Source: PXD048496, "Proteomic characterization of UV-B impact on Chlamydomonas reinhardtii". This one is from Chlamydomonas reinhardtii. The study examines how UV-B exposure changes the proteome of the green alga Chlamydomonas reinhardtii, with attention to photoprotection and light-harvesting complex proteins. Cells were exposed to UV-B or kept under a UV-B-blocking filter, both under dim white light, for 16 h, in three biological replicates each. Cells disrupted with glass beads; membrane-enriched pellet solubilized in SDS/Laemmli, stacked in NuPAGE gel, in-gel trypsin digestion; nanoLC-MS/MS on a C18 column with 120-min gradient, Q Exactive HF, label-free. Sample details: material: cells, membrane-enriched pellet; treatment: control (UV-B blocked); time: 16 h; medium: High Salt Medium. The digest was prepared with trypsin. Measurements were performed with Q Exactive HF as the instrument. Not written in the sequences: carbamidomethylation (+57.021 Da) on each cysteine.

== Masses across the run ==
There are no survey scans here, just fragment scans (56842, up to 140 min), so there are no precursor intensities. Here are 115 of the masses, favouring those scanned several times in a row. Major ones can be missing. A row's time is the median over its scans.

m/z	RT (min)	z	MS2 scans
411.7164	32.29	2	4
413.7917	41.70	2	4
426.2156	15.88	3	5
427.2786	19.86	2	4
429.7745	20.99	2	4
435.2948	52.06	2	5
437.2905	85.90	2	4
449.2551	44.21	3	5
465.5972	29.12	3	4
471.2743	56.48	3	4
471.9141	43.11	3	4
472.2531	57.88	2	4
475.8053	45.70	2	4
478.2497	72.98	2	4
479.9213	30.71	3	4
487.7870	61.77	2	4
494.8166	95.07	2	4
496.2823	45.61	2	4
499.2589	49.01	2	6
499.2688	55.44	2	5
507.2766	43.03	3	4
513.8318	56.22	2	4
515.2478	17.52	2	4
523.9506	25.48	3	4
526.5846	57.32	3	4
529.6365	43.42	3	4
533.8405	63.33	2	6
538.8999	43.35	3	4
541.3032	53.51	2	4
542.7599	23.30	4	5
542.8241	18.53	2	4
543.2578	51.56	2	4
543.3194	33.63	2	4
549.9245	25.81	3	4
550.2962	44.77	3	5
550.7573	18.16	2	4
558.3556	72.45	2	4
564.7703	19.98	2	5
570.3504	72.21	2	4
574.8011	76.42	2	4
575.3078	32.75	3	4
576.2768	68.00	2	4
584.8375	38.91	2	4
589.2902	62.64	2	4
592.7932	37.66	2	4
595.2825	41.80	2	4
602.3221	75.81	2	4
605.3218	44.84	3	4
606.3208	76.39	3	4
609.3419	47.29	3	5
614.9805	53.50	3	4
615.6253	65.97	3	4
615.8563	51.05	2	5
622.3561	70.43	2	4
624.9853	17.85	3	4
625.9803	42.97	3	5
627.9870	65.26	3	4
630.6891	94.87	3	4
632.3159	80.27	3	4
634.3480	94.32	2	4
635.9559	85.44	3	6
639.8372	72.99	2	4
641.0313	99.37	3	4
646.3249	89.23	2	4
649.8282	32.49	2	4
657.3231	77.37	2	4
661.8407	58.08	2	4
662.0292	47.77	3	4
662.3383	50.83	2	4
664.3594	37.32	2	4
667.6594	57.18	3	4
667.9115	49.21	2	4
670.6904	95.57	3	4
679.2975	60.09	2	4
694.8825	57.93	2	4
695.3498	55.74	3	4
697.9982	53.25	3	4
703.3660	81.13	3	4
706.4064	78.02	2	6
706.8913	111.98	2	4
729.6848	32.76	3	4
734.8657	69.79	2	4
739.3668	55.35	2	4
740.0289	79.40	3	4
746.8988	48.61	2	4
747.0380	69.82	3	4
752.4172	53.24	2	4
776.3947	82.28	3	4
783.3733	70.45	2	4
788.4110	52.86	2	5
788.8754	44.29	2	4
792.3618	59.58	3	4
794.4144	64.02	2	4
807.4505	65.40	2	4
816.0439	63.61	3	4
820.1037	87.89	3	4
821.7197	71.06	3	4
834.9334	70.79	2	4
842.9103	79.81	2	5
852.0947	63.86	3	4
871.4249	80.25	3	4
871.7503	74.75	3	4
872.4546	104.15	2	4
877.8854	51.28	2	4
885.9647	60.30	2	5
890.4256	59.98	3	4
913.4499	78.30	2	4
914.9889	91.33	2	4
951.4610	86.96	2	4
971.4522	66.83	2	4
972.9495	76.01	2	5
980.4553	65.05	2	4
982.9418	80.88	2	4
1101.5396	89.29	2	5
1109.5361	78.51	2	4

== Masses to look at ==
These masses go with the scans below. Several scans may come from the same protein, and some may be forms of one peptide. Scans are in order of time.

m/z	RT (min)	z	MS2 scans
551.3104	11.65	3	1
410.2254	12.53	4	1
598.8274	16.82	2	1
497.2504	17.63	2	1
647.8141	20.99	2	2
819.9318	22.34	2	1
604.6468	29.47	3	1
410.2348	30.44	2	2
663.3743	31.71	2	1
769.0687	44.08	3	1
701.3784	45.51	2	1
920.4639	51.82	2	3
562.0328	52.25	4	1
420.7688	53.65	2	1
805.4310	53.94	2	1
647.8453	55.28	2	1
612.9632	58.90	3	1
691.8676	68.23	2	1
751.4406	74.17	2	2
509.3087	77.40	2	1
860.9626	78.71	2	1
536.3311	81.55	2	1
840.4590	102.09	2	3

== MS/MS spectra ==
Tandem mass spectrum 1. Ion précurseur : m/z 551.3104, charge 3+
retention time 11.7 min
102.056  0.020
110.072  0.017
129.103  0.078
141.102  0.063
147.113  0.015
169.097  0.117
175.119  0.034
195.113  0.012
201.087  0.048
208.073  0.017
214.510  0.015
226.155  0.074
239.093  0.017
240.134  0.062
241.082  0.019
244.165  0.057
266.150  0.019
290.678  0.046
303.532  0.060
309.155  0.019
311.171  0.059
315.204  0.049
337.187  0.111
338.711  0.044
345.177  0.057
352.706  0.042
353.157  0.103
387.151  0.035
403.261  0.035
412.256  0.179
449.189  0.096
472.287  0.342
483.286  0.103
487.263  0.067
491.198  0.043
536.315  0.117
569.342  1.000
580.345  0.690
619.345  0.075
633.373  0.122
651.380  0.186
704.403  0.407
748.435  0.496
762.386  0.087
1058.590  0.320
Rank 1: AEPAPKPAAAPAPAPAPK 0.99
Assigned peaks:
102.056  0.020 immonium E
110.072  0.017 ?
129.103  0.078 y1-H2O+
141.102  0.063 PA-CO internal
147.113  0.015 y1+
169.097  0.117 PA internal
175.119  0.034 ?
195.113  0.012 ?
201.087  0.048 b2+
208.073  0.017 ?
214.510  0.015 ?
226.155  0.074 y2-H2O+
239.093  0.017 ?
240.134  0.062 PAA internal
241.082  0.019 ?
244.165  0.057 y2+
266.150  0.019 PAP internal
290.678  0.046 y6++
303.532  0.060 ?
309.155  0.019 ?
311.171  0.059 PAAA internal
315.204  0.049 y3+
337.187  0.111 b7-H2O++
338.711  0.044 ?
345.177  0.057 ?
352.706  0.042 ?
353.157  0.103 ?
387.151  0.035 ?
403.261  0.035 ?
412.256  0.179 y4+
449.189  0.096 ?
472.287  0.342 ?
483.286  0.103 y5+
487.263  0.067 ?
491.198  0.043 ?
536.315  0.117 PKPAAA internal
569.342  1.000 ?
580.345  0.690 y6+
619.345  0.075 ?
633.373  0.122 ?
651.380  0.186 y7+
704.403  0.407 ?
748.435  0.496 y8+
762.386  0.087 ?
1058.590  0.320 y12+

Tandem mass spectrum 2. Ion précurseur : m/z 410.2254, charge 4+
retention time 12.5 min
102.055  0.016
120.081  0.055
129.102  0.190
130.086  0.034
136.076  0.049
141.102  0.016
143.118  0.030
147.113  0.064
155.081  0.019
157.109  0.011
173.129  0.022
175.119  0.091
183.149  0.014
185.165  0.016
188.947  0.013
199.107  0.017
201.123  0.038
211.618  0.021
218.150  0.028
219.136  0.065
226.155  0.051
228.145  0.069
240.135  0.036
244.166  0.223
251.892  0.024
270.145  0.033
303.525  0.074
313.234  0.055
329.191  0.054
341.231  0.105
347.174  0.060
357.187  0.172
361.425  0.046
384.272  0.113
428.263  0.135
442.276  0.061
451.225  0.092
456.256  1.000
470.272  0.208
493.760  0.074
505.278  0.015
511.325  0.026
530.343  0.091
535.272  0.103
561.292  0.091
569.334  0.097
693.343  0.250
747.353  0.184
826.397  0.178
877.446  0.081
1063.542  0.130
Rank 1: RALDLSCKHEALPK 0.90
Assigned peaks:
102.055  0.016 immonium E
120.081  0.055 ?
129.102  0.190 y1-H2O+
130.086  0.034 y1-NH3+
136.076  0.049 ?
141.102  0.016 ?
143.118  0.030 ?
147.113  0.064 y1+
155.081  0.019 ?
157.109  0.011 ?
173.129  0.022 LS-CO internal
175.119  0.091 ?
183.149  0.014 ?
185.165  0.016 ?
188.947  0.013 ?
199.107  0.017 ?
201.123  0.038 LS internal
211.618  0.021 ?
218.150  0.028 ?
219.136  0.065 ?
226.155  0.051 y2-H2O+
228.145  0.069 b2+
240.135  0.036 ?
244.166  0.223 y2+
251.892  0.024 ?
270.145  0.033 ?
303.525  0.074 ?
313.234  0.055 a3+
329.191  0.054 ?
341.231  0.105 b3+
347.174  0.060 ?
357.187  0.172 y9+++
361.425  0.046 ?
384.272  0.113 ?
428.263  0.135 a4+
442.276  0.061 ?
451.225  0.092 ?
456.256  1.000 b4+
470.272  0.208 ?
493.760  0.074 ?
505.278  0.015 ?
511.325  0.026 ?
530.343  0.091 ?
535.272  0.103 y9++
561.292  0.091 ?
569.334  0.097 ?
693.343  0.250 ?
747.353  0.184 ?
826.397  0.178 ?
877.446  0.081 ?
1063.542  0.130 b9-H2O+

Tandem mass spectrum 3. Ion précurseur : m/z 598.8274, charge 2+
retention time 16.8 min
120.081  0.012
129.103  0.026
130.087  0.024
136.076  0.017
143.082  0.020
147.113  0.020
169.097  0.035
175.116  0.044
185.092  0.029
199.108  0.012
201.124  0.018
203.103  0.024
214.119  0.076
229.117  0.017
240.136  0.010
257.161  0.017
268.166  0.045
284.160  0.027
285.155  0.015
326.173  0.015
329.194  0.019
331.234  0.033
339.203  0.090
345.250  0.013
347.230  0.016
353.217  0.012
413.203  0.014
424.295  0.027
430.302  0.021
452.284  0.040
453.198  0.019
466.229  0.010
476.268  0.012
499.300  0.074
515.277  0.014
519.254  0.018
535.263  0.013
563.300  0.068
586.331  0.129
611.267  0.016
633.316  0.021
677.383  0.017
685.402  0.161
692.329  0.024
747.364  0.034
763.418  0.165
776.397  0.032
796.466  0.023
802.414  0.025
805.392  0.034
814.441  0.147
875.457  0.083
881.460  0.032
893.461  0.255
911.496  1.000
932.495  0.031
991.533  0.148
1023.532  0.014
Rank 1: AAAAPEVSPLGGR isolated at M+1 0.99
Assigned peaks:
120.081  0.012 ?
129.103  0.026 ?
130.087  0.024 ?
136.076  0.017 ?
143.082  0.020 b2+
147.113  0.020 ?
169.097  0.035 AP internal
175.116  0.044 y1+
185.092  0.029 SP internal
199.108  0.012 ?
201.124  0.018 EV-CO internal
203.103  0.024 ?
214.119  0.076 b3+
229.117  0.017 EV internal
240.136  0.010 AAP internal
257.161  0.017 a4+
268.166  0.045 PLG internal
284.160  0.027 VSP internal
285.155  0.015 b4+
326.173  0.015 PEV internal
329.194  0.019 ?
331.234  0.033 ?
339.203  0.090 ?
345.250  0.013 ?
347.230  0.016 ?
353.217  0.012 ?
413.203  0.014 PEVS internal
424.295  0.027 ?
430.302  0.021 ?
452.284  0.040 ?
453.198  0.019 ?
466.229  0.010 ?
476.268  0.012 ?
499.300  0.074 y5+
515.277  0.014 ?
519.254  0.018 ?
535.263  0.013 ?
563.300  0.068 ?
586.331  0.129 y6+
611.267  0.016 ?
633.316  0.021 ?
677.383  0.017 ?
685.402  0.161 y7+
692.329  0.024 ?
747.364  0.034 ?
763.418  0.165 ?
776.397  0.032 b9-H2O+
796.466  0.023 ?
802.414  0.025 ?
805.392  0.034 ?
814.441  0.147 y8+
875.457  0.083 ?
881.460  0.032 ?
893.461  0.255 ?
911.496  1.000 y9+
932.495  0.031 ?
991.533  0.148 ?
1023.532  0.014 ?

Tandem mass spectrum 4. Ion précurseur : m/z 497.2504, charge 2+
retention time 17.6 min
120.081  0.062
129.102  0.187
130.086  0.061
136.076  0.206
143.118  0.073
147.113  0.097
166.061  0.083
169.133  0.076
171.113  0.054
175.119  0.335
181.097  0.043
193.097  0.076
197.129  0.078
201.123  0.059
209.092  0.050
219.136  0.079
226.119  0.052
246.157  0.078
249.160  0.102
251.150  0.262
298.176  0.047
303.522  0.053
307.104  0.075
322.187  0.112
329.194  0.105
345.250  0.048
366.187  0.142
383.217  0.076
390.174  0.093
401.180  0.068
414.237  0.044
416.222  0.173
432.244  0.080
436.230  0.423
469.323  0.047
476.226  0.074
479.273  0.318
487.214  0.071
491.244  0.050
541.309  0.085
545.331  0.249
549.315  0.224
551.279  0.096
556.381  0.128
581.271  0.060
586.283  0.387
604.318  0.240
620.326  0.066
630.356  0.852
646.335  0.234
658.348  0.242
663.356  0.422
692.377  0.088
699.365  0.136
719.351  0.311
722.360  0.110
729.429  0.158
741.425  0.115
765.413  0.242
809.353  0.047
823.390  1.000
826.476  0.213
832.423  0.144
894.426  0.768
Rank 1: VACNLGGFR 0.99
Assigned peaks:
120.081  0.062 immonium F
129.102  0.187 ?
130.086  0.061 ?
136.076  0.206 ?
143.118  0.073 a2+
147.113  0.097 ?
166.061  0.083 ?
169.133  0.076 ?
171.113  0.054 b2+
175.119  0.335 y1+
181.097  0.043 ?
193.097  0.076 ?
197.129  0.078 ?
201.123  0.059 ?
209.092  0.050 ?
219.136  0.079 ?
226.119  0.052 ?
246.157  0.078 ?
249.160  0.102 ?
251.150  0.262 ?
298.176  0.047 ?
303.522  0.053 ?
307.104  0.075 ?
322.187  0.112 y2+
329.194  0.105 ?
345.250  0.048 ?
366.187  0.142 ?
383.217  0.076 ?
390.174  0.093 ?
401.180  0.068 ?
414.237  0.044 ?
416.222  0.173 ?
432.244  0.080 ?
436.230  0.423 y4+
469.323  0.047 ?
476.226  0.074 ?
479.273  0.318 ?
487.214  0.071 ?
491.244  0.050 ?
541.309  0.085 ?
545.331  0.249 ?
549.315  0.224 y5+
551.279  0.096 ?
556.381  0.128 ?
581.271  0.060 ?
586.283  0.387 ?
604.318  0.240 ?
620.326  0.066 ?
630.356  0.852 ?
646.335  0.234 y6-NH3+
658.348  0.242 ?
663.356  0.422 y6+
692.377  0.088 ?
699.365  0.136 ?
719.351  0.311 ?
722.360  0.110 ?
729.429  0.158 ?
741.425  0.115 ?
765.413  0.242 ?
809.353  0.047 ?
823.390  1.000 y7+
826.476  0.213 ?
832.423  0.144 ?
894.426  0.768 y8+

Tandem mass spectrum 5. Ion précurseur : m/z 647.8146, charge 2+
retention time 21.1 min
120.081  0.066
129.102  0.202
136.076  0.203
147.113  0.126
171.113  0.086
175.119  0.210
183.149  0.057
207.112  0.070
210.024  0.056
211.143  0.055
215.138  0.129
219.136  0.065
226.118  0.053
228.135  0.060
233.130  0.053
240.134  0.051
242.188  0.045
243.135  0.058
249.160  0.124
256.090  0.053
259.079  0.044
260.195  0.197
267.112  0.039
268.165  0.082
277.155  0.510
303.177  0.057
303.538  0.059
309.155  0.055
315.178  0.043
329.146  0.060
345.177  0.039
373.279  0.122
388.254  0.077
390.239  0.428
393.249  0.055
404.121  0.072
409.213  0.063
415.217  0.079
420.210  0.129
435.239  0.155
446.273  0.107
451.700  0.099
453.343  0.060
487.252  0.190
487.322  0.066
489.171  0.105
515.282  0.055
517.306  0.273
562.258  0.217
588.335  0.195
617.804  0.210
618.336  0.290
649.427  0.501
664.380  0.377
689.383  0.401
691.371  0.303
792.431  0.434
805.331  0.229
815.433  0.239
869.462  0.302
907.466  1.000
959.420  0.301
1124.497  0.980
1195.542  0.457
Rank 1: VAGCDQFAASIR 0.99
Assigned peaks:
120.081  0.066 immonium F
129.102  0.202 ?
136.076  0.203 ?
147.113  0.126 ?
171.113  0.086 b2+
175.119  0.210 y1+
183.149  0.057 ?
207.112  0.070 ?
210.024  0.056 ?
211.143  0.055 ?
215.138  0.129 ?
219.136  0.065 ?
226.118  0.053 ?
228.135  0.060 b3+
233.130  0.053 ?
240.134  0.051 ?
242.188  0.045 ?
243.135  0.058 ?
249.160  0.124 ?
256.090  0.053 ?
259.079  0.044 ?
260.195  0.197 ?
267.112  0.039 ?
268.165  0.082 ?
277.155  0.510 ?
303.177  0.057 ?
303.538  0.059 ?
309.155  0.055 ?
315.178  0.043 ?
329.146  0.060 ?
345.177  0.039 ?
373.279  0.122 ?
388.254  0.077 ?
390.239  0.428 ?
393.249  0.055 ?
404.121  0.072 CDQ internal
409.213  0.063 ?
415.217  0.079 ?
420.210  0.129 ?
435.239  0.155 ?
446.273  0.107 y4+
451.700  0.099 ?
453.343  0.060 ?
487.252  0.190 ?
487.322  0.066 ?
489.171  0.105 ?
515.282  0.055 ?
517.306  0.273 y5+
562.258  0.217 ?
588.335  0.195 ?
617.804  0.210 ?
618.336  0.290 ?
649.427  0.501 ?
664.380  0.377 y6+
689.383  0.401 ?
691.371  0.303 ?
792.431  0.434 y7+
805.331  0.229 ?
815.433  0.239 ?
869.462  0.302 ?
907.466  1.000 y8+
959.420  0.301 ?
1124.497  0.980 y10+
1195.542  0.457 y11+

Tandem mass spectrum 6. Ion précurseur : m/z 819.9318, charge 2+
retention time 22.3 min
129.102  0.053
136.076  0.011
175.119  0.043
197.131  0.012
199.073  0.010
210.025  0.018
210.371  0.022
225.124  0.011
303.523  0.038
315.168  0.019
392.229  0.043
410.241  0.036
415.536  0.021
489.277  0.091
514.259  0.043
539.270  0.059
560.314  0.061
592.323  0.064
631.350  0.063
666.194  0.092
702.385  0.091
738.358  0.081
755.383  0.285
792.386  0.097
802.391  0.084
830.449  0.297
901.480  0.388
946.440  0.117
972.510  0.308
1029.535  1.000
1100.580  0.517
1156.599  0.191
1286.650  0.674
Rank 1: (-17.03)-QLKGEAGAAQAAAATAAR 0.99
Assigned peaks:
129.102  0.053 ?
136.076  0.011 ?
175.119  0.043 y1+
197.131  0.012 a2+
199.073  0.010 ?
210.025  0.018 ?
210.371  0.022 ?
225.124  0.011 b2+
303.523  0.038 ?
315.168  0.019 KGE internal
392.229  0.043 b4-H2O+
410.241  0.036 b4+
415.536  0.021 ?
489.277  0.091 y5+
514.259  0.043 ?
539.270  0.059 ?
560.314  0.061 y6+
592.323  0.064 ?
631.350  0.063 y7+
666.194  0.092 ?
702.385  0.091 y8+
738.358  0.081 ?
755.383  0.285 ?
792.386  0.097 b9-NH3+
802.391  0.084 ?
830.449  0.297 y9+
901.480  0.388 y10+
946.440  0.117 ?
972.510  0.308 y11+
1029.535  1.000 y12+
1100.580  0.517 y13+
1156.599  0.191 ?
1286.650  0.674 y15+

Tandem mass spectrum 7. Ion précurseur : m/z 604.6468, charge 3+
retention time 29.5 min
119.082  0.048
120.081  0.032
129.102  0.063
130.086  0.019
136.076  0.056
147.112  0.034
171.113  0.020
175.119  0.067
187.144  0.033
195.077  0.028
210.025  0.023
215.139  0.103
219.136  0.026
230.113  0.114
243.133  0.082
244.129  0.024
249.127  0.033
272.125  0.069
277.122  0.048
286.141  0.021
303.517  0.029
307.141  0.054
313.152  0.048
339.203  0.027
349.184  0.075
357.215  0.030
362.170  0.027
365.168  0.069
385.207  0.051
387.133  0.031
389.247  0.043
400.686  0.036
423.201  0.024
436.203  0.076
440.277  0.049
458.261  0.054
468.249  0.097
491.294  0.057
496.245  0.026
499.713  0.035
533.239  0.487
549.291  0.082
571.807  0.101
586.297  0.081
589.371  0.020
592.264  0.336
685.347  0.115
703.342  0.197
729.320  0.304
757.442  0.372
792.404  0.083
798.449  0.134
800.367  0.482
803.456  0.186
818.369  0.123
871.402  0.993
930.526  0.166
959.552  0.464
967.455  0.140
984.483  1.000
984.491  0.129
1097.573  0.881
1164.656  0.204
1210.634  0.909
Rank 1: TQTLDGVIIAAHGADSSR 0.99
Assigned peaks:
119.082  0.048 ?
120.081  0.032 ?
129.102  0.063 ?
130.086  0.019 ?
136.076  0.056 ?
147.112  0.034 ?
171.113  0.020 ?
175.119  0.067 y1+
187.144  0.033 TL-CO internal
195.077  0.028 ?
210.025  0.023 ?
215.139  0.103 TL internal
219.136  0.026 ?
230.113  0.114 b2+
243.133  0.082 ?
244.129  0.024 ?
249.127  0.033 ?
272.125  0.069 DGV internal
277.122  0.048 ?
286.141  0.021 LDG internal
303.517  0.029 ?
307.141  0.054 ?
313.152  0.048 b3-H2O+
339.203  0.027 ?
349.184  0.075 y3+
357.215  0.030 ?
362.170  0.027 ?
365.168  0.069 y7++
385.207  0.051 LDGV internal
387.133  0.031 ?
389.247  0.043 ?
400.686  0.036 y8++
423.201  0.024 ?
436.203  0.076 y9++
440.277  0.049 ?
458.261  0.054 ?
468.249  0.097 ?
491.294  0.057 ?
496.245  0.026 ?
499.713  0.035 ?
533.239  0.487 ?
549.291  0.082 y11++
571.807  0.101 ?
586.297  0.081 ?
589.371  0.020 ?
592.264  0.336 y6+
685.347  0.115 ?
703.342  0.197 ?
729.320  0.304 y7+
757.442  0.372 ?
792.404  0.083 ?
798.449  0.134 ?
800.367  0.482 y8+
803.456  0.186 ?
818.369  0.123 ?
871.402  0.993 y9+
930.526  0.166 ?
959.552  0.464 ?
967.455  0.140 y10-NH3+
984.483  1.000 y10+
984.491  0.129 ?
1097.573  0.881 y11+
1164.656  0.204 ?
1210.634  0.909 ?

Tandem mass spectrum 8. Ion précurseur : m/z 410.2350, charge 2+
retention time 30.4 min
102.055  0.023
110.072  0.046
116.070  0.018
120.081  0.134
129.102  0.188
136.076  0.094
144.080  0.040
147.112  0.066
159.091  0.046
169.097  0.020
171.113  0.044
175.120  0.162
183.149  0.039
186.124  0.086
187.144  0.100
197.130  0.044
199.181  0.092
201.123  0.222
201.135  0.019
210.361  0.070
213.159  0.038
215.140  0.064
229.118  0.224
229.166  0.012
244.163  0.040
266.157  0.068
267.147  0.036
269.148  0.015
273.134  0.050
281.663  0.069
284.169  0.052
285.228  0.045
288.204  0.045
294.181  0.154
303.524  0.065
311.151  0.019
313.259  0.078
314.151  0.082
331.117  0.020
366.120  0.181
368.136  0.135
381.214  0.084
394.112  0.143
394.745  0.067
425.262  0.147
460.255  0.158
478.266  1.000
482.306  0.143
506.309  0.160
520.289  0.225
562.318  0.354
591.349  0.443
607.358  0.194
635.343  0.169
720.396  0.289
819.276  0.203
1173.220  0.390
Rank 1: VEIPSFK 0.99
Assigned peaks:
102.055  0.023 immonium E
110.072  0.046 ?
116.070  0.018 ?
120.081  0.134 immonium F
129.102  0.188 y1-H2O+
136.076  0.094 ?
144.080  0.040 ?
147.112  0.066 y1+
159.091  0.046 ?
169.097  0.020 ?
171.113  0.044 ?
175.120  0.162 ?
183.149  0.039 ?
186.124  0.086 ?
187.144  0.100 ?
197.130  0.044 ?
199.181  0.092 ?
201.123  0.222 a2+
201.135  0.019 ?
210.361  0.070 ?
213.159  0.038 ?
215.140  0.064 ?
229.118  0.224 b2+
229.166  0.012 ?
244.163  0.040 ?
266.157  0.068 ?
267.147  0.036 ?
269.148  0.015 ?
273.134  0.050 ?
281.663  0.069 ?
284.169  0.052 ?
285.228  0.045 ?
288.204  0.045 ?
294.181  0.154 y2+
303.524  0.065 ?
311.151  0.019 ?
313.259  0.078 ?
314.151  0.082 ?
331.117  0.020 ?
366.120  0.181 ?
368.136  0.135 ?
381.214  0.084 y3+
394.112  0.143 ?
394.745  0.067 ?
425.262  0.147 ?
460.255  0.158 y4-H2O+
478.266  1.000 y4+
482.306  0.143 ?
506.309  0.160 ?
520.289  0.225 ?
562.318  0.354 ?
591.349  0.443 y5+
607.358  0.194 ?
635.343  0.169 ?
720.396  0.289 y6+
819.276  0.203 ?
1173.220  0.390 ?

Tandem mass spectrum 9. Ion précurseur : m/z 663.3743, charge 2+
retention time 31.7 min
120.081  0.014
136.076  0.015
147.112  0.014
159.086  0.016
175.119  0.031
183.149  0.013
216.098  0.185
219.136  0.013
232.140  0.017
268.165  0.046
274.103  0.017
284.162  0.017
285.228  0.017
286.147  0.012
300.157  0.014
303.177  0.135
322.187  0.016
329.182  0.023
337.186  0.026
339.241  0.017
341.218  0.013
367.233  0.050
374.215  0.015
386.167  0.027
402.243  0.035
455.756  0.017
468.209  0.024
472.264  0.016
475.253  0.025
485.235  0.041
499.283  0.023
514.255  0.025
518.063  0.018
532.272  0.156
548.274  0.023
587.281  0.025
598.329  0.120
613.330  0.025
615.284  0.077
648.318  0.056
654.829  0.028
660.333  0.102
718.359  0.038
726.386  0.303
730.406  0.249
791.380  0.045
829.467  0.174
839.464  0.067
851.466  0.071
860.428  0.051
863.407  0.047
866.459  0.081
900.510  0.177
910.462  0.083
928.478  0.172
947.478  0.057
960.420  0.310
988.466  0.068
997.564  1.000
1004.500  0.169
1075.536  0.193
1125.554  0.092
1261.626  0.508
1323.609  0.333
Rank 1: TNLPAVVVGDNVK 0.99
Assigned peaks:
120.081  0.014 ?
136.076  0.015 ?
147.112  0.014 y1+
159.086  0.016 ?
175.119  0.031 ?
183.149  0.013 ?
216.098  0.185 b2+
219.136  0.013 ?
232.140  0.017 ?
268.165  0.046 PAV internal
274.103  0.017 ?
284.162  0.017 ?
285.228  0.017 ?
286.147  0.012 ?
300.157  0.014 ?
303.177  0.135 ?
322.187  0.016 ?
329.182  0.023 b3+
337.186  0.026 ?
339.241  0.017 ?
341.218  0.013 ?
367.233  0.050 PAVV internal
374.215  0.015 ?
386.167  0.027 VGDN internal
402.243  0.035 ?
455.756  0.017 ?
468.209  0.024 ?
472.264  0.016 ?
475.253  0.025 y4+
485.235  0.041 ?
499.283  0.023 y10++
514.255  0.025 y5-H2O+
518.063  0.018 ?
532.272  0.156 y5+
548.274  0.023 ?
587.281  0.025 ?
598.329  0.120 ?
613.330  0.025 y6-H2O+
615.284  0.077 ?
648.318  0.056 ?
654.829  0.028 ?
660.333  0.102 ?
718.359  0.038 ?
726.386  0.303 ?
730.406  0.249 y7+
791.380  0.045 ?
829.467  0.174 y8+
839.464  0.067 ?
851.466  0.071 ?
860.428  0.051 ?
863.407  0.047 ?
866.459  0.081 ?
900.510  0.177 y9+
910.462  0.083 ?
928.478  0.172 ?
947.478  0.057 ?
960.420  0.310 ?
988.466  0.068 ?
997.564  1.000 y10+
1004.500  0.169 ?
1075.536  0.193 ?
1125.554  0.092 ?
1261.626  0.508 ?
1323.609  0.333 ?
Probably mixed in: RVINDQLAAGSSLEEVAGR, charge 3, m/z 662.35; its peaks: y1+ 175.12, y2+ 232.14, y3+ 303.18, y4+ 402.24, b5+ 598.33, y6+ 660.33, b6+ 726.39, y9+ 947.48, y10+ 1004.50, y11+ 1075.54

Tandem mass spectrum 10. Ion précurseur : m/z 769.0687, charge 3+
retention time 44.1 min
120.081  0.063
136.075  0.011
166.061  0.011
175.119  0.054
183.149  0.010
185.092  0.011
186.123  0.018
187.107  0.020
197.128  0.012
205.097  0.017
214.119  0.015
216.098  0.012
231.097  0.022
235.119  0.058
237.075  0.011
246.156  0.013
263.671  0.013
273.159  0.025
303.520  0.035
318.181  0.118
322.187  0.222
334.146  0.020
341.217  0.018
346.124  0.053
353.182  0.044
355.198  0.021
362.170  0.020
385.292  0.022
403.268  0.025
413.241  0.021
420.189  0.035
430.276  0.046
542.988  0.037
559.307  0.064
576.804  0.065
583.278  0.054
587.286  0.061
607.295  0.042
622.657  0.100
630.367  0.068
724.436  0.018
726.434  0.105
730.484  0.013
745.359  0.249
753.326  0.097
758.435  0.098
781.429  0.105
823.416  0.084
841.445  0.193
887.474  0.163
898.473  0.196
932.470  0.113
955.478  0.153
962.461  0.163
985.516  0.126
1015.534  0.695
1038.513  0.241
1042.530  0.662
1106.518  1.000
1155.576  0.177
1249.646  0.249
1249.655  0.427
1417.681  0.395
Rank 1: (-17.03)-QLQPHGTPITPHQEVLELER 0.90
Assigned peaks:
120.081  0.063 ?
136.075  0.011 ?
166.061  0.011 ?
175.119  0.054 y1+
183.149  0.010 ?
185.092  0.011 ?
186.123  0.018 ?
187.107  0.020 ?
197.128  0.012 a2+
205.097  0.017 ?
214.119  0.015 ?
216.098  0.012 ?
231.097  0.022 ?
235.119  0.058 ?
237.075  0.011 ?
246.156  0.013 ?
263.671  0.013 ?
273.159  0.025 ?
303.520  0.035 ?
318.181  0.118 ?
322.187  0.222 ?
334.146  0.020 ?
341.217  0.018 ?
346.124  0.053 ?
353.182  0.044 b3+
355.198  0.021 ?
362.170  0.020 ?
385.292  0.022 ?
403.268  0.025 ?
413.241  0.021 TPIT internal
420.189  0.035 ?
430.276  0.046 ?
542.988  0.037 ?
559.307  0.064 ?
576.804  0.065 y9++
583.278  0.054 ?
587.286  0.061 b5+
607.295  0.042 ?
622.657  0.100 ?
630.367  0.068 ?
724.436  0.018 ?
726.434  0.105 ?
730.484  0.013 ?
745.359  0.249 b7+
753.326  0.097 ?
758.435  0.098 y6+
781.429  0.105 ?
823.416  0.084 ?
841.445  0.193 ?
887.474  0.163 y7+
898.473  0.196 ?
932.470  0.113 ?
955.478  0.153 ?
962.461  0.163 ?
985.516  0.126 ?
1015.534  0.695 y8+
1038.513  0.241 ?
1042.530  0.662 ?
1106.518  1.000 ?
1155.576  0.177 ?
1249.646  0.249 ?
1249.655  0.427 y10+
1417.681  0.395 ?

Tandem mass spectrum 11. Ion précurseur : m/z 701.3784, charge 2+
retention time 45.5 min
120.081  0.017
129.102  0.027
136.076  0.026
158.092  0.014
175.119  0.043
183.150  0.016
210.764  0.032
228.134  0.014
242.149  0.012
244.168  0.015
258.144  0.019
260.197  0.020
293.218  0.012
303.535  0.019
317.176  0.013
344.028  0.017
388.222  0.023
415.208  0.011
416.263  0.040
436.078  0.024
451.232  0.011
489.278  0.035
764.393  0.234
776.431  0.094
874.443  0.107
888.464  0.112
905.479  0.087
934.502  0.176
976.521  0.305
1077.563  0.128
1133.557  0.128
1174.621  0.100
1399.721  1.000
Rank 1: LNPTAEGALFAAAR 0.90
Assigned peaks:
120.081  0.017 immonium F
129.102  0.027 ?
136.076  0.026 ?
158.092  0.014 y1-NH3+
175.119  0.043 y1+
183.150  0.016 ?
210.764  0.032 ?
228.134  0.014 b2+
242.149  0.012 GAL internal
244.168  0.015 ?
258.144  0.019 ?
260.197  0.020 ?
293.218  0.012 ?
303.535  0.019 ?
317.176  0.013 ?
344.028  0.017 ?
388.222  0.023 ?
415.208  0.011 ?
416.263  0.040 ?
436.078  0.024 ?
451.232  0.011 ?
489.278  0.035 ?
764.393  0.234 ?
776.431  0.094 y8+
874.443  0.107 ?
888.464  0.112 y9-NH3+
905.479  0.087 y9+
934.502  0.176 ?
976.521  0.305 y10+
1077.563  0.128 y11+
1133.557  0.128 ?
1174.621  0.100 y12+
1399.721  1.000 ?

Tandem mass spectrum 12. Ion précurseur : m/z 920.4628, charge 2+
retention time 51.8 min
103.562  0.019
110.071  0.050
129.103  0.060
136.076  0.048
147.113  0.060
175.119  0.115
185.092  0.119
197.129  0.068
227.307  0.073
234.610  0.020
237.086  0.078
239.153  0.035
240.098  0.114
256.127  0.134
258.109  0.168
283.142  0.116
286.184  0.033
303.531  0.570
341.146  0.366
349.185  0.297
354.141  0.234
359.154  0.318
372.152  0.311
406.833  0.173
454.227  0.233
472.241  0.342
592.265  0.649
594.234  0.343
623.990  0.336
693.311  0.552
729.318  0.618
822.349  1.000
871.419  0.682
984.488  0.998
Relative to scan 7, this peptide measures about 27.99 Da heavier. Recurring here: scan 7's y1+, y3+, y6+, y7+, y9+ and y10+. Moved by the same mass: scan 7's b2+ to 258.11.
Rank 1: (+27.99)-TQTLDGVIIAAHGADSSR 0.90
Assigned peaks:
103.562  0.019 ?
110.071  0.050 immonium H
129.103  0.060 ?
136.076  0.048 ?
147.113  0.060 ?
175.119  0.115 y1+
185.092  0.119 ?
197.129  0.068 ?
227.307  0.073 ?
234.610  0.020 ?
237.086  0.078 ?
239.153  0.035 ?
240.098  0.114 b2-H2O+
256.127  0.134 ?
258.109  0.168 b2+
283.142  0.116 ?
286.184  0.033 ?
303.531  0.570 ?
341.146  0.366 b3-H2O+
349.185  0.297 y3+
354.141  0.234 ?
359.154  0.318 b3+
372.152  0.311 ?
406.833  0.173 ?
454.227  0.233 b4-H2O+
472.241  0.342 b4+
592.265  0.649 y6+
594.234  0.343 ?
623.990  0.336 ?
693.311  0.552 ?
729.318  0.618 y7+
822.349  1.000 ?
871.419  0.682 y9+
984.488  0.998 y10+

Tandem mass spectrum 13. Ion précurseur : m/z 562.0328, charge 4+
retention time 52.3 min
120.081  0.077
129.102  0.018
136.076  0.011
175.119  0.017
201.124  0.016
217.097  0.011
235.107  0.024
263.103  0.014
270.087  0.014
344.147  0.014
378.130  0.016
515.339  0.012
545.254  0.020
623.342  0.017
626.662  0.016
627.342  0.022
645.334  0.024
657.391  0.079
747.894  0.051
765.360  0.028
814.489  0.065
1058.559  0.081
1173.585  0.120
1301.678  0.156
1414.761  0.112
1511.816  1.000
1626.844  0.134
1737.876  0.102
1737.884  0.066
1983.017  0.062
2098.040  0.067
Rank 1: FDDLQDPLKDEDVAEALRR 0.99
Assigned peaks:
120.081  0.077 immonium F
129.102  0.018 ?
136.076  0.011 ?
175.119  0.017 y1+
201.124  0.016 ?
217.097  0.011 ?
235.107  0.024 a2+
263.103  0.014 b2+
270.087  0.014 ?
344.147  0.014 DDL internal
378.130  0.016 b3+
515.339  0.012 y4+
545.254  0.020 ?
623.342  0.017 ?
626.662  0.016 ?
627.342  0.022 ?
645.334  0.024 ?
657.391  0.079 ?
747.894  0.051 y13-NH3++
765.360  0.028 ?
814.489  0.065 y7+
1058.559  0.081 y9+
1173.585  0.120 y10+
1301.678  0.156 y11+
1414.761  0.112 y12+
1511.816  1.000 y13+
1626.844  0.134 y14+
1737.876  0.102 y15-NH3+
1737.884  0.066 ?
1983.017  0.062 y17+
2098.040  0.067 y18+

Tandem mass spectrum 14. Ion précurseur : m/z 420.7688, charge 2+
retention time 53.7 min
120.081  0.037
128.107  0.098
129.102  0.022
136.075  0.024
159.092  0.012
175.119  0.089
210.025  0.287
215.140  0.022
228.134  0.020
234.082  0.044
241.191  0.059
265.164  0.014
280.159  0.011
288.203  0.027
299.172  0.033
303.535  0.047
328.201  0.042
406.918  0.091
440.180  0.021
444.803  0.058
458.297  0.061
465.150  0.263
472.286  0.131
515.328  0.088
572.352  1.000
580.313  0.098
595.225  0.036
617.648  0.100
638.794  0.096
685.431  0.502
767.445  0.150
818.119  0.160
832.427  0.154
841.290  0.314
Rank 1: (+42.01)-LLLVNAR 0.35
Assigned peaks:
120.081  0.037 ?
128.107  0.098 a1+
129.102  0.022 ?
136.075  0.024 ?
159.092  0.012 ?
175.119  0.089 y1+
210.025  0.287 ?
215.140  0.022 ?
228.134  0.020 ?
234.082  0.044 ?
241.191  0.059 a2+
265.164  0.014 ?
280.159  0.011 ?
288.203  0.027 ?
299.172  0.033 ?
303.535  0.047 ?
328.201  0.042 ?
406.918  0.091 ?
440.180  0.021 ?
444.803  0.058 ?
458.297  0.061 ?
465.150  0.263 ?
472.286  0.131 ?
515.328  0.088 ?
572.352  1.000 y5+
580.313  0.098 ?
595.225  0.036 ?
617.648  0.100 ?
638.794  0.096 ?
685.431  0.502 y6+
767.445  0.150 ?
818.119  0.160 ?
832.427  0.154 ?
841.290  0.314 ?

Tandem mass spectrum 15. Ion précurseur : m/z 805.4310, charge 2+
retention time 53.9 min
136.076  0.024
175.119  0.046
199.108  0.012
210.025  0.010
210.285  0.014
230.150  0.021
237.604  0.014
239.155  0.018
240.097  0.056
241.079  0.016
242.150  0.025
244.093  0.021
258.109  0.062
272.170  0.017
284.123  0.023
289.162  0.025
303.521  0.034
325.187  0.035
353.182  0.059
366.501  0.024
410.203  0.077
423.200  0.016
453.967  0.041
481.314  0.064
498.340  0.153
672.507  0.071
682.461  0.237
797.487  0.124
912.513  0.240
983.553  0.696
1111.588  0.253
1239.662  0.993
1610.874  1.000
Rank 1: EQLGAQADDLAPLIR 0.99
Assigned peaks:
136.076  0.024 ?
175.119  0.046 y1+
199.108  0.012 ?
210.025  0.010 ?
210.285  0.014 ?
230.150  0.021 ?
237.604  0.014 ?
239.155  0.018 ?
240.097  0.056 b2-H2O+
241.079  0.016 b2-NH3+
242.150  0.025 QL internal
244.093  0.021 ?
258.109  0.062 b2+
272.170  0.017 ?
284.123  0.023 ?
289.162  0.025 ?
303.521  0.034 ?
325.187  0.035 ?
353.182  0.059 b3-H2O+
366.501  0.024 ?
410.203  0.077 b4-H2O+
423.200  0.016 ?
453.967  0.041 ?
481.314  0.064 y4-NH3+
498.340  0.153 y4+
672.507  0.071 ?
682.461  0.237 y6+
797.487  0.124 y7+
912.513  0.240 y8+
983.553  0.696 y9+
1111.588  0.253 ?
1239.662  0.993 y12+
1610.874  1.000 ?

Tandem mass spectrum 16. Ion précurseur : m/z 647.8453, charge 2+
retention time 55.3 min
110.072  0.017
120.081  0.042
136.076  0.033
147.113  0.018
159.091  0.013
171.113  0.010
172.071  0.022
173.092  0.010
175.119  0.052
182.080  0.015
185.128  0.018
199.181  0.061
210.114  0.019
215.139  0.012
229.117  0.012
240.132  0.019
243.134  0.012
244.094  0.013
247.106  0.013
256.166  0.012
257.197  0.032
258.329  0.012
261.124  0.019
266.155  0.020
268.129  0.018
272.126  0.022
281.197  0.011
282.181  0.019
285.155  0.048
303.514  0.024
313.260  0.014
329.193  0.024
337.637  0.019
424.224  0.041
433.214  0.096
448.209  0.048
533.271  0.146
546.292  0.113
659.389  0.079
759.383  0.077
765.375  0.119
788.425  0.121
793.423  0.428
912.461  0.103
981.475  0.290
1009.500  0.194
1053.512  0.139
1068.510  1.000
Rank 1: LLSGMFLGETAR 0.90
Assigned peaks:
110.072  0.017 ?
120.081  0.042 immonium F
136.076  0.033 ?
147.113  0.018 ?
159.091  0.013 ?
171.113  0.010 LG internal
172.071  0.022 ?
173.092  0.010 TA internal
175.119  0.052 y1+
182.080  0.015 ?
185.128  0.018 ?
199.181  0.061 a2+
210.114  0.019 ?
215.139  0.012 ?
229.117  0.012 ?
240.132  0.019 ?
243.134  0.012 ?
244.094  0.013 ?
247.106  0.013 ?
256.166  0.012 ?
257.197  0.032 ?
258.329  0.012 ?
261.124  0.019 ?
266.155  0.020 ?
268.129  0.018 ?
272.126  0.022 ?
281.197  0.011 ?
282.181  0.019 ?
285.155  0.048 ?
303.514  0.024 ?
313.260  0.014 ?
329.193  0.024 y3-H2O+
337.637  0.019 ?
424.224  0.041 ?
433.214  0.096 ?
448.209  0.048 ?
533.271  0.146 y5+
546.292  0.113 ?
659.389  0.079 ?
759.383  0.077 ?
765.375  0.119 ?
788.425  0.121 ?
793.423  0.428 y7+
912.461  0.103 ?
981.475  0.290 y9+
1009.500  0.194 ?
1053.512  0.139 ?
1068.510  1.000 y10+

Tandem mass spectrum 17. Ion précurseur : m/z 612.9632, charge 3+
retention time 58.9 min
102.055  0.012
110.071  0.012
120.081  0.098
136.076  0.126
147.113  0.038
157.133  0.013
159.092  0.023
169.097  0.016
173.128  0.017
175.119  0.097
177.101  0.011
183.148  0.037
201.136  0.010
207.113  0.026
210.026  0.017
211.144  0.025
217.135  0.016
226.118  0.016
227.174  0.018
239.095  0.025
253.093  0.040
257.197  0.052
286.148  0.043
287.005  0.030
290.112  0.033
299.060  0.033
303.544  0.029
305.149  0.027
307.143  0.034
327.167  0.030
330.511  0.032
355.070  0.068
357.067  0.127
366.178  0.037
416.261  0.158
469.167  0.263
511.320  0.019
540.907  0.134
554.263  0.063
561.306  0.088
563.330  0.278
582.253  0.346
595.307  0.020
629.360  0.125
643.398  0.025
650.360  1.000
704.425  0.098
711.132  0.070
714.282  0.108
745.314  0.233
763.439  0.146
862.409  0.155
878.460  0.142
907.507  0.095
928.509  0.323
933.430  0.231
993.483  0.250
Rank 1: TDHDIYVDDISFLQR 0.99
Assigned peaks:
102.055  0.012 ?
110.071  0.012 immonium H
120.081  0.098 immonium F
136.076  0.126 immonium Y
147.113  0.038 ?
157.133  0.013 ?
159.092  0.023 ?
169.097  0.016 ?
173.128  0.017 ?
175.119  0.097 y1+
177.101  0.011 ?
183.148  0.037 ?
201.136  0.010 ?
207.113  0.026 ?
210.026  0.017 ?
211.144  0.025 ?
217.135  0.016 ?
226.118  0.016 ?
227.174  0.018 ?
239.095  0.025 ?
253.093  0.040 DH internal
257.197  0.052 ?
286.148  0.043 y2-NH3+
287.005  0.030 ?
290.112  0.033 ?
299.060  0.033 ?
303.544  0.029 ?
305.149  0.027 ?
307.143  0.034 ?
327.167  0.030 ?
330.511  0.032 ?
355.070  0.068 ?
357.067  0.127 ?
366.178  0.037 HDI internal
416.261  0.158 y3+
469.167  0.263 b4+
511.320  0.019 ?
540.907  0.134 ?
554.263  0.063 ?
561.306  0.088 ?
563.330  0.278 y4+
582.253  0.346 b5+
595.307  0.020 ?
629.360  0.125 ?
643.398  0.025 ?
650.360  1.000 y5+
704.425  0.098 ?
711.132  0.070 ?
714.282  0.108 ?
745.314  0.233 b6+
763.439  0.146 y6+
862.409  0.155 ?
878.460  0.142 y7+
907.507  0.095 ?
928.509  0.323 ?
933.430  0.231 ?
993.483  0.250 ?

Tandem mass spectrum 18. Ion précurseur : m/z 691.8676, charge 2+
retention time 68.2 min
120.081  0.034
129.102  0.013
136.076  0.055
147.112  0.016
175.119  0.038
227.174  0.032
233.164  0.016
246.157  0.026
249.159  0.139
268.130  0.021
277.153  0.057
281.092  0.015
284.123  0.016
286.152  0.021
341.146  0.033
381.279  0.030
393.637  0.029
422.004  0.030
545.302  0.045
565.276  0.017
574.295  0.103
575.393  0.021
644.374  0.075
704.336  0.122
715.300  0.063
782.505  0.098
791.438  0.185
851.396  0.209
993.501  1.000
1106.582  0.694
Rank 1: YLISDFVEIQR 0.99
Assigned peaks:
120.081  0.034 immonium F
129.102  0.013 ?
136.076  0.055 immonium Y
147.112  0.016 ?
175.119  0.038 y1+
227.174  0.032 LI internal
233.164  0.016 ?
246.157  0.026 ?
249.159  0.139 a2+
268.130  0.021 ?
277.153  0.057 b2+
281.092  0.015 ?
284.123  0.016 ?
286.152  0.021 y2-NH3+
341.146  0.033 ?
381.279  0.030 ?
393.637  0.029 ?
422.004  0.030 ?
545.302  0.045 y4+
565.276  0.017 ?
574.295  0.103 ?
575.393  0.021 ?
644.374  0.075 y5+
704.336  0.122 ?
715.300  0.063 ?
782.505  0.098 ?
791.438  0.185 y6+
851.396  0.209 ?
993.501  1.000 y8+
1106.582  0.694 y9+

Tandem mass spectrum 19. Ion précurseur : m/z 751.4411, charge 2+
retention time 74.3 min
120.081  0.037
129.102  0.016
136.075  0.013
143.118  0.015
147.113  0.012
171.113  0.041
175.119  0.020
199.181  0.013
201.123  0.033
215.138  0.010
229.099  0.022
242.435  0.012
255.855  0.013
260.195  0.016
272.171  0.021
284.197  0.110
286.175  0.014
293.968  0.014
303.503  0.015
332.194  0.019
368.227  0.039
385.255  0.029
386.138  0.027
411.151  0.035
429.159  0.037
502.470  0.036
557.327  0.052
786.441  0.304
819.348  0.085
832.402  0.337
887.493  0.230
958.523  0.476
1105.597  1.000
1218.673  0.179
Rank 1: AVLLFATGSGISPLR 0.99
Assigned peaks:
120.081  0.037 immonium F
129.102  0.016 ?
136.075  0.013 ?
143.118  0.015 a2+
147.113  0.012 ?
171.113  0.041 b2+
175.119  0.020 y1+
199.181  0.013 ?
201.123  0.033 IS internal
215.138  0.010 ?
229.099  0.022 ?
242.435  0.012 ?
255.855  0.013 ?
260.195  0.016 ?
272.171  0.021 ?
284.197  0.110 b3+
286.175  0.014 ?
293.968  0.014 ?
303.503  0.015 ?
332.194  0.019 LFA internal
368.227  0.039 y3-NH3+
385.255  0.029 y3+
386.138  0.027 ?
411.151  0.035 ?
429.159  0.037 ?
502.470  0.036 ?
557.327  0.052 ?
786.441  0.304 y8+
819.348  0.085 ?
832.402  0.337 ?
887.493  0.230 y9+
958.523  0.476 y10+
1105.597  1.000 y11+
1218.673  0.179 y12+

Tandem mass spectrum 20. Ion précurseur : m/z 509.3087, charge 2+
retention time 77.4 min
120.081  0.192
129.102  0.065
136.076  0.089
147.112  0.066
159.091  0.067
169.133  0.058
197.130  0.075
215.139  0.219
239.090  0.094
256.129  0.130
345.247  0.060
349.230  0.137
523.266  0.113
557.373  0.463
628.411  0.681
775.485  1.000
Rank 1: ELFAVLLGR 0.90
Assigned peaks:
120.081  0.192 immonium F
129.102  0.065 ?
136.076  0.089 ?
147.112  0.066 ?
159.091  0.067 ?
169.133  0.058 ?
197.130  0.075 ?
215.139  0.219 a2+
239.090  0.094 ?
256.129  0.130 ?
345.247  0.060 ?
349.230  0.137 ?
523.266  0.113 ?
557.373  0.463 y5+
628.411  0.681 y6+
775.485  1.000 y7+

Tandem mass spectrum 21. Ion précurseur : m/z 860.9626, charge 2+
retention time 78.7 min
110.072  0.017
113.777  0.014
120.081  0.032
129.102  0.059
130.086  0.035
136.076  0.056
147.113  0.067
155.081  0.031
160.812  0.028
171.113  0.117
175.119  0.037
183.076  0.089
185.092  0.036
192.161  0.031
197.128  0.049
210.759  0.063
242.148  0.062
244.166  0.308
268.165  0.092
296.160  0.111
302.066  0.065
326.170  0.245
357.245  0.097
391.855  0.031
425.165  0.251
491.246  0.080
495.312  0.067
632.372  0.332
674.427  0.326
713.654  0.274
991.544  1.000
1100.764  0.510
Rank 1: LGAPDLYTSEIGFLPK 0.90
Assigned peaks:
110.072  0.017 ?
113.777  0.014 ?
120.081  0.032 immonium F
129.102  0.059 y1-H2O+
130.086  0.035 y1-NH3+
136.076  0.056 immonium Y
147.113  0.067 y1+
155.081  0.031 ?
160.812  0.028 ?
171.113  0.117 b2+
175.119  0.037 ?
183.076  0.089 ?
185.092  0.036 ?
192.161  0.031 ?
197.128  0.049 ?
210.759  0.063 ?
242.148  0.062 b3+
244.166  0.308 y2+
268.165  0.092 ?
296.160  0.111 ?
302.066  0.065 ?
326.170  0.245 PDL internal
357.245  0.097 y3+
391.855  0.031 ?
425.165  0.251 ?
491.246  0.080 ?
495.312  0.067 ?
632.372  0.332 ?
674.427  0.326 y6+
713.654  0.274 ?
991.544  1.000 y9+
1100.764  0.510 ?

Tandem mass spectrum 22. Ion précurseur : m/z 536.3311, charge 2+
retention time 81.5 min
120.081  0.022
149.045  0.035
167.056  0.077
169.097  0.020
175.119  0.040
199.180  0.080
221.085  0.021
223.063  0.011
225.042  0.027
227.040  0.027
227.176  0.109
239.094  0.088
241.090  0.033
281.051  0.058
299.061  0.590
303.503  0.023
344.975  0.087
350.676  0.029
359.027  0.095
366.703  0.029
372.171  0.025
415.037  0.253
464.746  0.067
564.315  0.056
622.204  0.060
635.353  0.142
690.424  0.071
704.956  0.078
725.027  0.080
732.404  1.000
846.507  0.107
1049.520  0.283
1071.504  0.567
Rank 1: LLLPALFER 0.99
Assigned peaks:
120.081  0.022 immonium F
149.045  0.035 ?
167.056  0.077 ?
169.097  0.020 ?
175.119  0.040 y1+
199.180  0.080 a2+
221.085  0.021 ?
223.063  0.011 ?
225.042  0.027 ?
227.040  0.027 ?
227.176  0.109 b2+
239.094  0.088 ?
241.090  0.033 ?
281.051  0.058 ?
299.061  0.590 ?
303.503  0.023 ?
344.975  0.087 ?
350.676  0.029 ?
359.027  0.095 ?
366.703  0.029 y6++
372.171  0.025 ?
415.037  0.253 ?
464.746  0.067 ?
564.315  0.056 y4+
622.204  0.060 ?
635.353  0.142 y5+
690.424  0.071 ?
704.956  0.078 ?
725.027  0.080 ?
732.404  1.000 y6+
846.507  0.107 ?
1049.520  0.283 ?
1071.504  0.567 ?

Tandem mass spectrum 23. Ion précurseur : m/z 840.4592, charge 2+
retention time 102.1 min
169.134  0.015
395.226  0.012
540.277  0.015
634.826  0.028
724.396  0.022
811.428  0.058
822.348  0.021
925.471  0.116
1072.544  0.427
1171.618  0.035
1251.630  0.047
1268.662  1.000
Rank 1: QVALPVFNSLATTYR 0.99
Assigned peaks:
169.134  0.015 ?
395.226  0.012 b4-NH3+
540.277  0.015 y4+
634.826  0.028 y11++
724.396  0.022 y6+
811.428  0.058 y7+
822.348  0.021 ?
925.471  0.116 y8+
1072.544  0.427 y9+
1171.618  0.035 y10+
1251.630  0.047 y11-NH3+
1268.662  1.000 y11+

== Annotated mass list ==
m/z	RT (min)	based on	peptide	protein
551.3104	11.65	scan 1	AEPAPKPAAAPAPAPAPK	Rhodanese domain-containing protein (A0A2K3DS48)
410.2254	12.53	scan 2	RALDLSCKHEALPK	Cytochrome b-c1 complex subunit 7 (A8HX89)
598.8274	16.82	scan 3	AAAAPEVSPLGGR isolated at M+1	Enhancer of mRNA-decapping protein 4 C-terminal domain-containing protein (A0A2K3D603)
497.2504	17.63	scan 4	VACNLGGFR	SRCR domain-containing protein (A0A2K3D963)
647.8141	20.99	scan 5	VAGCDQFAASIR	BP28 C-terminal domain-containing protein (A0A2K3D6D3)
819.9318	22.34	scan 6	(-17.03)-QLKGEAGAAQAAAATAAR	Enhancer of mRNA-decapping protein 4 C-terminal domain-containing protein (A0A2K3D603)
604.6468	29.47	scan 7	TQTLDGVIIAAHGADSSR	Uncharacterized protein (A8IW44)
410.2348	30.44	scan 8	VEIPSFK	Rhodanese domain-containing protein (A0A2K3DS48)
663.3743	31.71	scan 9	TNLPAVVVGDNVK	Uncharacterized protein (A8IW44)
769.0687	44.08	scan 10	(-17.03)-QLQPHGTPITPHQEVLELER	Enhancer of mRNA-decapping protein 4 C-terminal domain-containing protein (A0A2K3D603)
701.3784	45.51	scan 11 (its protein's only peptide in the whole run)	LNPTAEGALFAAAR	Protein kinase domain-containing protein (A0A2K3DKA8) (rests on one peptide)
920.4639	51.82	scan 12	(+27.99)-TQTLDGVIIAAHGADSSR	Uncharacterized protein (A8IW44)
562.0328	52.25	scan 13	FDDLQDPLKDEDVAEALRR	Cytochrome b-c1 complex subunit 7 (A8HX89)
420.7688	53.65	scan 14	(+42.01)-LLLVNAR (only a guess)	SRCR domain-containing protein (A0A2K3D963), if the peptide is right
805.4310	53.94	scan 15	EQLGAQADDLAPLIR	hexokinase (A8JGU7)
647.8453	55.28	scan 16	LLSGMFLGETAR	hexokinase (A8JGU7)
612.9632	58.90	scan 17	TDHDIYVDDISFLQR	rpoB1
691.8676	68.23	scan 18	YLISDFVEIQR	rpoB1
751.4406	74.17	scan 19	AVLLFATGSGISPLR	FAD-binding FR-type domain-containing protein (A0A2K3E4N1)
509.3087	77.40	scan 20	ELFAVLLGR	BP28 C-terminal domain-containing protein (A0A2K3D6D3)
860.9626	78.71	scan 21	LGAPDLYTSEIGFLPK	rpoB1
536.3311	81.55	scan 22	LLLPALFER	BP28 C-terminal domain-containing protein (A0A2K3D6D3)
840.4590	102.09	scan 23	QVALPVFNSLATTYR	Cytochrome b-c1 complex subunit 7 (A8HX89)

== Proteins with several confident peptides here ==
- Scans 1 and 8: 2 peptides of Rhodanese domain-containing protein (CHLRE_05g247450v5, A0A2K3DS48). These scans cover residues 264-270 and 820-837 of its 891 residues.
- Scans 2, 13 and 23: 3 peptides of Cytochrome b-c1 complex subunit 7 (CHLRE_06g262700v5, A8HX89). These scans cover residues 7-21, 35-53 and 68-81 of its 123 residues.
- Scans 3, 6 and 10: 3 peptides of Enhancer of mRNA-decapping protein 4 C-terminal domain-containing protein (CHLRE_12g553100v5, A0A2K3D603). These scans cover residues 87-106, 706-718 and 1192-1209 of its 1503 residues.
- Scans 5, 20 and 22: 3 peptides of BP28 C-terminal domain-containing protein (CHLRE_12g548000v5, A0A2K3D6D3). These scans cover residues 1340-1348, 2104-2115 and 2126-2134 of its 2536 residues.
- Scans 7, 9 and 12: 2 peptides of Uncharacterized protein (CHLRE_17g734450v5, A8IW44). These scans cover residues 41-53 and 67-84 of its 153 residues.
- Scans 15 and 16: 2 peptides of hexokinase (CHLRE_02g117500v5, A8JGU7). These scans cover residues 319-330 and 533-547 of its 658 residues.
- Scans 17, 18 and 21: 3 peptides of DNA-directed RNA polymerase subunit beta N-terminal section (rpoB1, Q8HTL6). These scans cover residues 43-57, 122-132 and 700-715 of its 822 residues.